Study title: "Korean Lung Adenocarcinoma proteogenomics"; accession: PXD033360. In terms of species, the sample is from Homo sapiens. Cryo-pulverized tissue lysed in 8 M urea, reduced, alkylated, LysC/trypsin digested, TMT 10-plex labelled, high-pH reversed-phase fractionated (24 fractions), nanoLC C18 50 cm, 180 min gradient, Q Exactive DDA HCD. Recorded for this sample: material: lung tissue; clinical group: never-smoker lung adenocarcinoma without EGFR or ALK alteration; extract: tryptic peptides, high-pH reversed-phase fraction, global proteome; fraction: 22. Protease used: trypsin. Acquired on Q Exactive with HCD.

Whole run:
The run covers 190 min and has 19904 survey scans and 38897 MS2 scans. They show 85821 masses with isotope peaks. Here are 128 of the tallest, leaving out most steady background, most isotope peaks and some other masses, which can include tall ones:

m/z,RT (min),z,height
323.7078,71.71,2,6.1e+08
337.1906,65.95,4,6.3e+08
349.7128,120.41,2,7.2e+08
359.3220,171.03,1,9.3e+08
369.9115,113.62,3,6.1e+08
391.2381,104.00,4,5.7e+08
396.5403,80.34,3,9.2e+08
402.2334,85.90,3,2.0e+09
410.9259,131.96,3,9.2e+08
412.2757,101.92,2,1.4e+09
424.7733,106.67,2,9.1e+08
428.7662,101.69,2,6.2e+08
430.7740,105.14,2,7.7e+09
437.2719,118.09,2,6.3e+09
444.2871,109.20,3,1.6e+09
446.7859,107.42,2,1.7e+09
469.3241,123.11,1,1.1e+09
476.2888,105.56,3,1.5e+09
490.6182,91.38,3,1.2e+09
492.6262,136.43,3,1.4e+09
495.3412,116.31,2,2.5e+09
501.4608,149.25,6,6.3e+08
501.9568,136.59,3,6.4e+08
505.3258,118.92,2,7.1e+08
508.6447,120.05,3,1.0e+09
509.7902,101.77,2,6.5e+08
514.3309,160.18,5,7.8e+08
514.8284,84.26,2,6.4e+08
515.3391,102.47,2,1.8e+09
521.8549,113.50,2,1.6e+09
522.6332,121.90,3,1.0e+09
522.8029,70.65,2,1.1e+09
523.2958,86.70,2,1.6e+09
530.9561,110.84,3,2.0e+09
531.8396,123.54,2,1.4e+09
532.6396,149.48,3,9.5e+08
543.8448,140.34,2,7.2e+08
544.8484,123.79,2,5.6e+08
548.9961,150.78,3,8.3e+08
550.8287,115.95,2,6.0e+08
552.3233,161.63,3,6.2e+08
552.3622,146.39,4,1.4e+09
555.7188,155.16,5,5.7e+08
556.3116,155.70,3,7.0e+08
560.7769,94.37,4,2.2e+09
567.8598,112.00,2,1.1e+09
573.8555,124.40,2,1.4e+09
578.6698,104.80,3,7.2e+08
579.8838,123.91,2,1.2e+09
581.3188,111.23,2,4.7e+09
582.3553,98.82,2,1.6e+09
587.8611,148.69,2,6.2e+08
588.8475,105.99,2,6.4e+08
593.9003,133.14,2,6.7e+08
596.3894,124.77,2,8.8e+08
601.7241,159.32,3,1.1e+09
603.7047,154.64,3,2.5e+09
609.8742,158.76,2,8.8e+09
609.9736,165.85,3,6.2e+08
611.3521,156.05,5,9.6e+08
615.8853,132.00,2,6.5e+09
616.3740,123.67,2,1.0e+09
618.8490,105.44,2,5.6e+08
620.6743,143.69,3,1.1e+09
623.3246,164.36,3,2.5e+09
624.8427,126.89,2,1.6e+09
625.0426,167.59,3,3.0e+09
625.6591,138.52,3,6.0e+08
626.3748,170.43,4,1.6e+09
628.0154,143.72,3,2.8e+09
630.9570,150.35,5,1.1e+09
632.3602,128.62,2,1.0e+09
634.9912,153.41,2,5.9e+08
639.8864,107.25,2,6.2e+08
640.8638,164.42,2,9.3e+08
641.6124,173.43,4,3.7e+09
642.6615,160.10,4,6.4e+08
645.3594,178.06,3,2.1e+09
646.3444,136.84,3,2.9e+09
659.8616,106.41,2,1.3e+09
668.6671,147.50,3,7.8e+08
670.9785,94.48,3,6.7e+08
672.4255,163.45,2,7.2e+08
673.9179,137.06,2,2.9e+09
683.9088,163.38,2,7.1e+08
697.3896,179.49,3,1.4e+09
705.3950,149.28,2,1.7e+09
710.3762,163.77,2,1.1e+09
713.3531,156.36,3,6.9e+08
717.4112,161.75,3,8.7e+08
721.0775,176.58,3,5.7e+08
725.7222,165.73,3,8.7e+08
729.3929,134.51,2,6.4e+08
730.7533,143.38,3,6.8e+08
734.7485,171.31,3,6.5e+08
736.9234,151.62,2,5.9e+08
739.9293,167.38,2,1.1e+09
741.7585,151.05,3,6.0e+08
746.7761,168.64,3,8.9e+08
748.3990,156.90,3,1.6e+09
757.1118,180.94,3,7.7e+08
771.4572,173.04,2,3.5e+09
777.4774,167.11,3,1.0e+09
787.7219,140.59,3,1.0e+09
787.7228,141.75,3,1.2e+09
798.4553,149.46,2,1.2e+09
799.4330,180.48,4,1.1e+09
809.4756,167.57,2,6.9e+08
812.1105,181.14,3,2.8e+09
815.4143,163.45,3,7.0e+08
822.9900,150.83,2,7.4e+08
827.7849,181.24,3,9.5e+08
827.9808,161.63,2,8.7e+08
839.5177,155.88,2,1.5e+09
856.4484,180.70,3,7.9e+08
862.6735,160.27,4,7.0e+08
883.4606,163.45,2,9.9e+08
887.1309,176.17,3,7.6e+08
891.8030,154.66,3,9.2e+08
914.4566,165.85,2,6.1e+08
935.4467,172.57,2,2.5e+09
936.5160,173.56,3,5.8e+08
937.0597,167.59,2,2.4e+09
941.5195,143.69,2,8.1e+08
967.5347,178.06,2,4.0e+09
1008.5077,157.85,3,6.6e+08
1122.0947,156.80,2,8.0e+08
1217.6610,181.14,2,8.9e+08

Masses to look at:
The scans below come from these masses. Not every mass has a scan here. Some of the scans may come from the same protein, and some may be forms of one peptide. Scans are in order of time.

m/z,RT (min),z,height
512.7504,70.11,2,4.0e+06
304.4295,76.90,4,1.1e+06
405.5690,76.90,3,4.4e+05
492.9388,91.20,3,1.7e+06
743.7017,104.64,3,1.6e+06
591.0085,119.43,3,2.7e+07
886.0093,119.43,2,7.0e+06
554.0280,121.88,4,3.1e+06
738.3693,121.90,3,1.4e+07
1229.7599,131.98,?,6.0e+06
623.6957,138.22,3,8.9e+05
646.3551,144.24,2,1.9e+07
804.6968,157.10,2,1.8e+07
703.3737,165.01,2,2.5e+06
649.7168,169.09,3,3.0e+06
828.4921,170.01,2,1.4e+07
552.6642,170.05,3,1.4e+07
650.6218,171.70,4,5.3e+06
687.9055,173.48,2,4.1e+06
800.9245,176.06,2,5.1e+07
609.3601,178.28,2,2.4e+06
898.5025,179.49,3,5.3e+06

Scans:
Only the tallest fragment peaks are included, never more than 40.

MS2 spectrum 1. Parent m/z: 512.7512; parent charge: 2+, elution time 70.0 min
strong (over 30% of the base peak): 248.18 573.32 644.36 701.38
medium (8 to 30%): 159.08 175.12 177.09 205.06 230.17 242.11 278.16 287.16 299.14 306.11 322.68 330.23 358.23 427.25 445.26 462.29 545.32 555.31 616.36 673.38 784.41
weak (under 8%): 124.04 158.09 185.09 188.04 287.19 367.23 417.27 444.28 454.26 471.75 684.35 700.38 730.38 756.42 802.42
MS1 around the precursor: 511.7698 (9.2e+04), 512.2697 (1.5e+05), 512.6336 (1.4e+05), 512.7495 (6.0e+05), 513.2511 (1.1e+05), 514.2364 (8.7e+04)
What each peak is: y2 (177.09), b1 (287.19), b2 (358.23), b3 (445.26), b4 (573.32), b5 (644.36), b6 (701.38), y2-H2O (159.08), y3-H2O (306.11), b3-H2O (427.25), b4-H2O (555.31), b6-NH3 (684.35), b7-CH4SO (784.41), a2 (330.23), a3 (417.27), a4 (545.32), a5 (616.36), a6 (673.38), internal GM[+15.9949] (205.06), intact tag (230.17)
Proposed peptides:
1) [+229.1629]-GASQAGM[+15.9949]TG (0.99)
Protein: Transgelin-2 (TAGLN2, P37802) (or a close relative)

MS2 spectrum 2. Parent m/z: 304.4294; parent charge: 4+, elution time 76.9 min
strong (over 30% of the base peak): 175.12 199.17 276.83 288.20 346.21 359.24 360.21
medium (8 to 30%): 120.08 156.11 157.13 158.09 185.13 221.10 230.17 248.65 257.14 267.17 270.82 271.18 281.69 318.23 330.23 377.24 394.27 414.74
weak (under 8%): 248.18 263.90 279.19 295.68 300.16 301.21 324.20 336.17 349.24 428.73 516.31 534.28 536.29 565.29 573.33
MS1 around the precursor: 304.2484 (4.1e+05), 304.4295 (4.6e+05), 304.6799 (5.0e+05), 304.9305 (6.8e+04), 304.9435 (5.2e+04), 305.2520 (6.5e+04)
What each peak is: y1 (175.12), y2 (288.20), y3 (359.24), y4 2+ (248.65), b1 (377.24), b2 2+ (267.17), b3 2+ (295.68), b4 2+ (360.21), b5 2+ (428.73), y1-NH3 (158.09), y2-NH3 (271.18), b2-NH3 (516.31), b3-NH3 (573.33), a1 (349.24), internal AL-CO (157.13), internal AL (185.13), Imm-F (120.08), intact tag (230.17)
Proposed peptides:
1) [+229.1629]-FRGEHALR (0.99)
Protein: NADH dehydrogenase [ubiquinone] iron-sulfur protein 8, mitochondrial (NDUFS8, O00217)

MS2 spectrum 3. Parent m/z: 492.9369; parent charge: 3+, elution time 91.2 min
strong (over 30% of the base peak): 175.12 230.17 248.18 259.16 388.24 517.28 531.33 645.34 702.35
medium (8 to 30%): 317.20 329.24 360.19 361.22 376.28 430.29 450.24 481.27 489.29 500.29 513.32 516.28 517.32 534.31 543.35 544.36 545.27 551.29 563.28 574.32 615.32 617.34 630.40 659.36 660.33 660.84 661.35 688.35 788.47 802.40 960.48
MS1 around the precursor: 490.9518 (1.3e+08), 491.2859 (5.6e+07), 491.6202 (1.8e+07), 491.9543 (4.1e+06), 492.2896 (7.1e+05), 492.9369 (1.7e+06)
What each peak is: y1 (175.12), y3 (430.29), y4 (517.32), y4 2+ (259.16), y6 2+ (360.19), b1 (317.20), b2 (388.24), b3 (517.28), b4 (645.34), b7 (960.48), y4-NH3 (500.29), y5-NH3 (615.32), y6-NH3 (702.35), a3 (489.29), a4 (617.34), intact tag (230.17)
Proposed peptides:
1) [+229.1629]-SAEQISDSVRR (0.99)
Protein: Protein SCO2 homolog, mitochondrial (SCO2, O43819)

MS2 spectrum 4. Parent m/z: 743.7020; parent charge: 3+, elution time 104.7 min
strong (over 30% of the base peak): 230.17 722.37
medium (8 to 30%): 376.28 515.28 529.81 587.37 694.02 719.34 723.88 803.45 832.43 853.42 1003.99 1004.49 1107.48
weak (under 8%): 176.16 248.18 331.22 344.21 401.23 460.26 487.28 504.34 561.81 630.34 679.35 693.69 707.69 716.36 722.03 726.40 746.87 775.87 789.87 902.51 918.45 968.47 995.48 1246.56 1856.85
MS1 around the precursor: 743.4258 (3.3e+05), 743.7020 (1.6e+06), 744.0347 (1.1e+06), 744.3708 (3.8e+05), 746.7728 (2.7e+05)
What each peak is: y1 (376.28), y2 (504.34), y7 2+ (561.81), b1 (331.22), b2 (460.26), b5 (719.34), b6 (832.43), b8 (1107.48), b12 2+ (789.87), y3-CH4SO (587.37), y5-CH4SO (803.45), y6-CH4SO (902.51), y7-CH4SO 2+ (529.81), b9-NH3 (1246.56), p-CH4SO 3+ (722.37), intact tag (230.17)
Proposed peptides:
1) [+229.1629]-TEGSDLC[+57.0215]DRVSEM[+15.9949]QK[+229.1629] (0.99)
Protein: Dolichyl-diphosphooligosaccharide--protein glycosyltransferase subunit 1 (RPN1, P04843)

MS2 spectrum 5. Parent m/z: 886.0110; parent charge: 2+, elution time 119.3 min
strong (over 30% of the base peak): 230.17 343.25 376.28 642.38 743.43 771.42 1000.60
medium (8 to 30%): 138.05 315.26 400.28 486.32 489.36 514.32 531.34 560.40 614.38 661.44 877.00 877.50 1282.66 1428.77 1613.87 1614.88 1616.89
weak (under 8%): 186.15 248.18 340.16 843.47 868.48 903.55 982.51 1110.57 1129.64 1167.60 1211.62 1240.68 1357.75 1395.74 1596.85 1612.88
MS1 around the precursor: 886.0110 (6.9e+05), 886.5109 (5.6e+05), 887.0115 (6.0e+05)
What each peak is: y1 (376.28), y2 (489.36), y3 (560.40), y4 (661.44), y7 (903.55), y8 (1000.60), y9 (1129.64), y12 (1428.77), b1 (343.25), b2 (400.28), b3 (514.32), b4 (642.38), b5 (771.42), b6 (868.48), b8 (982.51), b9 (1110.57), b10 (1211.62), b11 (1282.66), b12 (1395.74), y10-NH3 (1240.68), a1 (315.26), a3 (486.32), a4 (614.38), a5 (743.43), p-H2O 2+ (877.00), p-NH3 2+ (877.50), internal PGGQ (340.16), intact tag (230.17)
Proposed peptides:
1) [+229.1629]-LGNQEPGGQTALK[+229.1629] (0.99)
Protein: Alpha-2-antiplasmin (SERPINF2, P08697)

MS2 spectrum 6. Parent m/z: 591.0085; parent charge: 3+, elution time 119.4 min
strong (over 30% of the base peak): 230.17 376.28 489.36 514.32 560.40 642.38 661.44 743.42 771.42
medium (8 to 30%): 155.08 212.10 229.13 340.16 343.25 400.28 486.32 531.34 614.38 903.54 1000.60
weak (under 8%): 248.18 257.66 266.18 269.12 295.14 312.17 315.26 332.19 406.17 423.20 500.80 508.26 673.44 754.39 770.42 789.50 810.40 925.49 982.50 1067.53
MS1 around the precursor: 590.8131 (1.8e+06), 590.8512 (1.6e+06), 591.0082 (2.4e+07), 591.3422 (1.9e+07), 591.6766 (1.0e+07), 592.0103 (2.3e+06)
The same neutral mass as scan 5, at another charge and at about the same time. Recurring here: that scan's b4, b5, y1, y2, y3, y4, y7 and y8.
What each peak is: y1 (376.28), y2 (489.36), y3 (560.40), y4 (661.44), y5 (789.50), y7 (903.54), y8 (1000.60), y8 2+ (500.80), b1 (343.25), b2 (400.28), b3 (514.32), b4 (642.38), b5 (771.42), b7 (925.49), b5-NH3 (754.39), a1 (315.26), a3 (486.32), a4 (614.38), a5 (743.42), internal PG (155.08), internal PGG (212.10), internal PGGQ (340.16), intact tag (230.17)
Proposed peptides:
1) [+229.1629]-LGNQEPGGQTALK[+229.1629] (0.99)
Protein: Alpha-2-antiplasmin (SERPINF2, P08697)

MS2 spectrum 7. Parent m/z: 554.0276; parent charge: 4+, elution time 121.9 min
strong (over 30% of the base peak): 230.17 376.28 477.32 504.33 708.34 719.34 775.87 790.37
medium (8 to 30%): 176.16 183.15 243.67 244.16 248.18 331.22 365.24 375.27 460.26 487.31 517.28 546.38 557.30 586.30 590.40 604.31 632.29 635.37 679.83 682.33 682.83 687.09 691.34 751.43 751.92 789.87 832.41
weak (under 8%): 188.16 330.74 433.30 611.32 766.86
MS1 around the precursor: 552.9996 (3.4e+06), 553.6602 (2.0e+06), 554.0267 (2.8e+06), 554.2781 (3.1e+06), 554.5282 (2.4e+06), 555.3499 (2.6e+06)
Against scan 4, this peptide measures about 16.00 Da lighter. The peaks in common include that scan's b1, b2, b5, b12 2+, y1 and y2.
What each peak is: y1 (376.28), y2 (504.33), y3 (635.37), y8 2+ (611.32), y9 2+ (691.34), b1 (331.22), b2 (460.26), b3 (517.28), b4 (604.31), b5 (719.34), b9 2+ (632.29), b12 2+ (789.87), y2-NH3 (487.31), y2-NH3 2+ (244.16), y9-H2O 2+ (682.33), y9-NH3 2+ (682.83), b4-H2O (586.30), intact tag (230.17), b12 2+ iso1 (790.37)
Proposed peptides:
1) [+229.1629]-TEGSDLC[+57.0215]DRVSEMQK[+229.1629] (0.99)
Protein: Dolichyl-diphosphooligosaccharide--protein glycosyltransferase subunit 1 (RPN1, P04843)

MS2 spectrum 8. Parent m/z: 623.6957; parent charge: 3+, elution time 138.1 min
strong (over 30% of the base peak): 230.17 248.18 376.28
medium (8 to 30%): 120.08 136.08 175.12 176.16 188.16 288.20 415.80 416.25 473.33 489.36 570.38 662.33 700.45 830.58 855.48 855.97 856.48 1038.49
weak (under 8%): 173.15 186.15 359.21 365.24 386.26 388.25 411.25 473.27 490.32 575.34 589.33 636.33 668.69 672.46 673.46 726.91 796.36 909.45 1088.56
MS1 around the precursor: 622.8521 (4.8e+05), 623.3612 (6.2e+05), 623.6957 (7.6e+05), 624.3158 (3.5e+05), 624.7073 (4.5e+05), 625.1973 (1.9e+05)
What each peak is: y1 (376.28), y3 (830.58), y3 2+ (415.80), y8 2+ (726.91), b1 (416.25), b2 (473.27), b3 (636.33), b4 (796.36), b5 (909.45), b6 (1038.49), a1 (388.25), Imm-Y (136.08), intact tag (230.17)
Proposed peptides:
1) [+229.1629]-WGYC[+57.0215]LEPK[+229.1629]K[+229.1629] isolated at M+1 (0.99)
Protein: Coagulation factor XII (F12, P00748)

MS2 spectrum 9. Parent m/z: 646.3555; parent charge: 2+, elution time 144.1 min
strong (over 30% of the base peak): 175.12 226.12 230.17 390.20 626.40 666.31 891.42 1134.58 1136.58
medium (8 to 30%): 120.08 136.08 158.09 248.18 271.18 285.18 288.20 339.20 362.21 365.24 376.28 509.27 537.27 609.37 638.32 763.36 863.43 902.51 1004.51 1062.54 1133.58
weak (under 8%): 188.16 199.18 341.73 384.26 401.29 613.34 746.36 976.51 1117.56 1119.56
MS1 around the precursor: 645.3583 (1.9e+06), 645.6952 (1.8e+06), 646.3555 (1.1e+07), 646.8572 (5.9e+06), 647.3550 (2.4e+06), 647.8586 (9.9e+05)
What each peak is: y1 (175.12), y2 (288.20), y3 (401.29), y5 (626.40), y7 (902.51), b1 (390.20), b2 (537.27), b3 (666.31), b4 (763.36), b5 (891.42), b6 (1004.51), y1-NH3 (158.09), y2-NH3 (271.18), y3-NH3 (384.26), y5-NH3 (609.37), a1 (362.21), a2 (509.27), a3 (638.32), a5 (863.43), a6 (976.51), internal PQ (226.12), internal PQL (339.20), Imm-F (120.08), intact tag (230.17)
Proposed peptides:
1) [+229.1629]-C[+57.0215]FEPQLLR (0.99)
Protein: Coagulation factor XII (F12, P00748)

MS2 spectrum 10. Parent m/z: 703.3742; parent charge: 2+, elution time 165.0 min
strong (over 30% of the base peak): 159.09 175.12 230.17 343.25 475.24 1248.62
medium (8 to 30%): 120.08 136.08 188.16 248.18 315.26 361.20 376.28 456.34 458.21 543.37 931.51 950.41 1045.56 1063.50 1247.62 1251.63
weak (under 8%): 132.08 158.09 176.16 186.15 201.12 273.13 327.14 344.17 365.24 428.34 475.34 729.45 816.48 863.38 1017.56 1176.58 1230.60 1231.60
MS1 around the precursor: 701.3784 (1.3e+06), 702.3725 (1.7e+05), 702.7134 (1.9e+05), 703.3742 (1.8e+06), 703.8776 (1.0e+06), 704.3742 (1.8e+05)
What each peak is: y1 (175.12), y2 (361.20), y3 (475.24), y6 (863.38), y7 (950.41), y8 (1063.50), b1 (343.25), b2 (456.34), b3 (543.37), b4 (729.45), b5 (816.48), b6 (931.51), b7 (1045.56), y1-NH3 (158.09), y2-NH3 (344.17), y3-NH3 (458.21), a1 (315.26), a2 (428.34), a7 (1017.56), internal LS (201.12), Imm-W (159.09), intact tag (230.17)
Proposed peptides:
1) [+229.1629]-LLSWSDNWR (0.99)
Protein: 5'(3')-deoxyribonucleotidase, cytosolic type (NT5C, Q8TCD5)

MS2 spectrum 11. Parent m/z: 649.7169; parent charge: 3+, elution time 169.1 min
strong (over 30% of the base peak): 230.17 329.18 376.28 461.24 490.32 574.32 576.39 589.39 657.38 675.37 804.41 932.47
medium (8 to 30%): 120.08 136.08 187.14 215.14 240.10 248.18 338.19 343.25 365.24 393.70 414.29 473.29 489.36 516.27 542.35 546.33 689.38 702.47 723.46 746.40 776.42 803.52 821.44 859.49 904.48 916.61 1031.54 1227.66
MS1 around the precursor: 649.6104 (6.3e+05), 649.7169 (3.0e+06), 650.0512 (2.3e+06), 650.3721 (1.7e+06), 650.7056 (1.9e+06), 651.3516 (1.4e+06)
What each peak is: y1 (376.28), y2 (490.32), y3 (589.39), y4 (702.47), y5 (803.52), y6 (916.61), b2 (461.24), b3 (574.32), b4 (675.37), b5 (804.41), b6 (932.47), b7 (1031.54), y2-NH3 (473.29), b9-H2O (1227.66), a3 (546.33), a5 (776.42), a6 (904.48), internal IT-CO (187.14), internal IT (215.14), intact tag (230.17)
Proposed peptides:
1) [+229.1629]-AC[+57.0215]ITEQVLTLVNK[+229.1629] (0.99)
Protein: Dolichyl-diphosphooligosaccharide--protein glycosyltransferase subunit 1 (RPN1, P04843)

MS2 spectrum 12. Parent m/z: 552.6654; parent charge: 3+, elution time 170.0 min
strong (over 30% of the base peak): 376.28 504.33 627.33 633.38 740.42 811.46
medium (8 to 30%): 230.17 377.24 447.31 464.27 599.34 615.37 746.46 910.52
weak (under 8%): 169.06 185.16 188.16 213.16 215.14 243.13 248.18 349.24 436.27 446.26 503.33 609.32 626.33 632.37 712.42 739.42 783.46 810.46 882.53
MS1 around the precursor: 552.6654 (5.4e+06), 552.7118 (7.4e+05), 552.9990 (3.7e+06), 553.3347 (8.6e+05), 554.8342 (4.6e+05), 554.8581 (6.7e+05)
What each peak is: y1 (376.28), y2 (447.31), y3 (504.33), y4 (633.38), y5 (746.46), b1 (377.24), b2 (464.27), b3 (627.33), b4 (740.42), b5 (811.46), b6 (910.52), y4-H2O (615.37), b2-H2O (446.26), b3-H2O (609.32), a1 (349.24), a2 (436.27), a3 (599.34), a4 (712.42), a5 (783.46), a6 (882.53), internal VI-CO (185.16), internal VI (213.16), internal IE-CO (215.14), internal IE (243.13), intact tag (230.17)
Proposed peptides:
1) [+229.1629]-FSYLAVIEGAK[+229.1629] (0.99)
Protein: Tyrosine-protein phosphatase non-receptor type 1 (PTPN1, P18031)

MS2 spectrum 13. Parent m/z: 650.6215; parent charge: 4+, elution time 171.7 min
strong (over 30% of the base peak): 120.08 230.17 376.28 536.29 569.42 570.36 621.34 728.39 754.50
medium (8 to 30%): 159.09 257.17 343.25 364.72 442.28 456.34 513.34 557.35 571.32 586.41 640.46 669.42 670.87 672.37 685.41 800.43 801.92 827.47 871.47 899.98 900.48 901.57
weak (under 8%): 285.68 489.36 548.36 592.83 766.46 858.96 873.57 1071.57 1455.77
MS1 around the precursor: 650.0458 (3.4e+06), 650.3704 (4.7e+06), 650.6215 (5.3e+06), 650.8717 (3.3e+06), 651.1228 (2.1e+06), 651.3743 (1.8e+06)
What each peak is: y1 (376.28), y2 (513.34), y2 2+ (257.17), y3 (570.36), y3 2+ (285.68), y4 (669.42), b4 2+ (364.72), b7 (1071.57), b7 2+ (536.29), b8 2+ (592.83), b9 2+ (621.34), b10 2+ (670.87), b11 (1455.77), b11 2+ (728.39), b12 2+ (801.92), b14-H2O 2+ (899.98), Imm-F (120.08), intact tag (230.17), b14-H2O 2+ iso1 (900.48)
Proposed peptides:
1) [+229.1629]-QRVDVEDLGVDFLTIVGHK[+229.1629] isolated at M+1 (0.99)
Protein: Selenocysteine lyase (SCLY, Q96I15)

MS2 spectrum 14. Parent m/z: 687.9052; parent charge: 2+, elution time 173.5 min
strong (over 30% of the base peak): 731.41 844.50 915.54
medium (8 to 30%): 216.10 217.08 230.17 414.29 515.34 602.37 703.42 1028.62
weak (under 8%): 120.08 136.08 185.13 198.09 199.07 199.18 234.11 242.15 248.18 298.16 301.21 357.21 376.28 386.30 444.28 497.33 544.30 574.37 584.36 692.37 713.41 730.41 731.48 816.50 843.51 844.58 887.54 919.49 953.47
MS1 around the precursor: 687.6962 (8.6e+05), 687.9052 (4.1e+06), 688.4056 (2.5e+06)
What each peak is: y2 (234.11), b1 (301.21), b2 (414.29), b3 (515.34), b4 (602.37), b5 (731.41), b6 (844.50), b7 (915.54), b8 (1028.62), y2-H2O (216.10), y2-NH3 (217.08), b3-H2O (497.33), b4-H2O (584.36), b5-H2O (713.41), a2 (386.30), a4 (574.37), a5 (703.42), a6 (816.50), a7 (887.54), internal IA (185.13), internal LQ (242.15), intact tag (230.17)
Proposed peptides:
1) [+229.1629]-ALTSEIALLQS (0.99)
Protein: Dolichyl-diphosphooligosaccharide--protein glycosyltransferase subunit 1 (RPN1, P04843)

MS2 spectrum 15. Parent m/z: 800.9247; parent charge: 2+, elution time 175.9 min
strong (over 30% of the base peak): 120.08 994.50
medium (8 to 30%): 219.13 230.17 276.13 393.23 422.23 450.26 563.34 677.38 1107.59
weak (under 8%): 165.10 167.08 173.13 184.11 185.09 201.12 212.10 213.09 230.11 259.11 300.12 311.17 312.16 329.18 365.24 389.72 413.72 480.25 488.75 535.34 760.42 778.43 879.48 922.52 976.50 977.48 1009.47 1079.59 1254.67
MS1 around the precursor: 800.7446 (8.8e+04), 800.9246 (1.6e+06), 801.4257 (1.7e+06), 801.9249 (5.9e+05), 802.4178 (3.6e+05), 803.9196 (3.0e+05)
What each peak is: y2 (219.13), b1 (393.23), b2 (450.26), b3 (563.34), b4 (677.38), b5 (778.43), b6 (879.48), b7 (994.50), b8 (1107.59), b9 (1254.67), y2-H2O (201.12), y3-H2O (329.18), b5-H2O (760.42), b7-H2O (976.50), b7-NH3 (977.48), a1 (365.24), a3 (535.34), a8 (1079.59), internal QT-H2O (212.10), internal QT (230.11), internal FQ (276.13), Imm-F (120.08), intact tag (230.17)
Proposed peptides:
1) [+229.1629]-YGINTTDIFQTV (0.99)
Protein: Transgelin-2 (TAGLN2, P37802)

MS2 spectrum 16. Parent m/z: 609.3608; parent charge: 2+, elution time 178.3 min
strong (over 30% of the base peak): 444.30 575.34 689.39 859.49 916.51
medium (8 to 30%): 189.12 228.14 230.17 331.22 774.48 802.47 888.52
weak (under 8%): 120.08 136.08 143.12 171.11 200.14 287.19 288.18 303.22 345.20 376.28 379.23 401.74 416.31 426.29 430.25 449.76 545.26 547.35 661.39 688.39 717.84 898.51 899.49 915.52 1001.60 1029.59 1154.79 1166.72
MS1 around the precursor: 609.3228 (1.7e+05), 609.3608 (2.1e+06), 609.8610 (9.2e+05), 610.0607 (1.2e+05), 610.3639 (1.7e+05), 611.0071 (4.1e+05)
What each peak is: y2 (189.12), b1 (331.22), b2 (444.30), b3 (575.34), b4 (689.39), b5 (802.47), b6 (859.49), b7 (916.51), b8 (1029.59), y2-H2O (171.11), b2-H2O (426.29), b7-NH3 (899.49), a1 (303.22), a2 (416.31), a3 (547.35), a4 (661.39), a5 (774.48), a7 (888.52), a8 (1001.60), internal NL-CO (200.14), internal NL (228.14), intact tag (230.17)
Proposed peptides:
1) [+229.1629]-TLMNLGGLAV (0.99)
Protein: Transgelin-2 (TAGLN2, P37802)

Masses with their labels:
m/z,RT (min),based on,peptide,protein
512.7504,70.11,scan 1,[+229.1629]-GASQAGM[+15.9949]TG,TAGLN2 (or a close relative)
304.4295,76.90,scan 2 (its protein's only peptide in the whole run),[+229.1629]-FRGEHALR,NDUFS8 (rests on one peptide)
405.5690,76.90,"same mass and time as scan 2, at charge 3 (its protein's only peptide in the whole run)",[+229.1629]-FRGEHALR,NDUFS8 (rests on one peptide)
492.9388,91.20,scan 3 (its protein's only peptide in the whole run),[+229.1629]-SAEQISDSVRR,SCO2 (rests on one peptide)
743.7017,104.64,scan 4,[+229.1629]-TEGSDLC[+57.0215]DRVSEM[+15.9949]QK[+229.1629],RPN1
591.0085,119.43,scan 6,[+229.1629]-LGNQEPGGQTALK[+229.1629],SERPINF2
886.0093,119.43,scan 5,[+229.1629]-LGNQEPGGQTALK[+229.1629],SERPINF2
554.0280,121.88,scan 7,[+229.1629]-TEGSDLC[+57.0215]DRVSEMQK[+229.1629],RPN1
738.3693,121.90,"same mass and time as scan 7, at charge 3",[+229.1629]-TEGSDLC[+57.0215]DRVSEMQK[+229.1629],RPN1
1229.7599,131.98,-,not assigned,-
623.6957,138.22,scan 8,[+229.1629]-WGYC[+57.0215]LEPK[+229.1629]K[+229.1629] isolated at M+1,F12
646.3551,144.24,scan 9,[+229.1629]-C[+57.0215]FEPQLLR,F12
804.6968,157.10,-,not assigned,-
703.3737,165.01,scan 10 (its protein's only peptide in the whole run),[+229.1629]-LLSWSDNWR,NT5C (rests on one peptide)
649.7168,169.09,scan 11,[+229.1629]-AC[+57.0215]ITEQVLTLVNK[+229.1629],RPN1
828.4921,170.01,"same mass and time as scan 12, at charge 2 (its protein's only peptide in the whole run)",[+229.1629]-FSYLAVIEGAK[+229.1629],PTPN1 (rests on one peptide)
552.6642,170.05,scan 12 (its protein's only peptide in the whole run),[+229.1629]-FSYLAVIEGAK[+229.1629],PTPN1 (rests on one peptide)
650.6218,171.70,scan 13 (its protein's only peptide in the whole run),[+229.1629]-QRVDVEDLGVDFLTIVGHK[+229.1629] isolated at M+1,SCLY (rests on one peptide)
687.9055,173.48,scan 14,[+229.1629]-ALTSEIALLQS,RPN1
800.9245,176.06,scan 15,[+229.1629]-YGINTTDIFQTV,TAGLN2
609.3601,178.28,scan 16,[+229.1629]-TLMNLGGLAV,TAGLN2
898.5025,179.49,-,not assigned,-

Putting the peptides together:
- Scans 1, 15 and 16: 3 peptides of Transgelin-2 (TAGLN2, P37802). These scans cover residues 103-114, 128-137 and 183-191 of its 199 residues. 1 of the peptides could also come from a close relative.
- Scans 4, 7, 11 and 14: 3 peptides of Dolichyl-diphosphooligosaccharide--protein glycosyltransferase subunit 1 (RPN1, P04843). These scans cover residues 476-488, 525-535 and 539-553 of its 607 residues.
- Scans 8 and 9: 2 peptides of Coagulation factor XII (F12, P00748). These scans cover residues 85-93 and 135-142 of its 615 residues.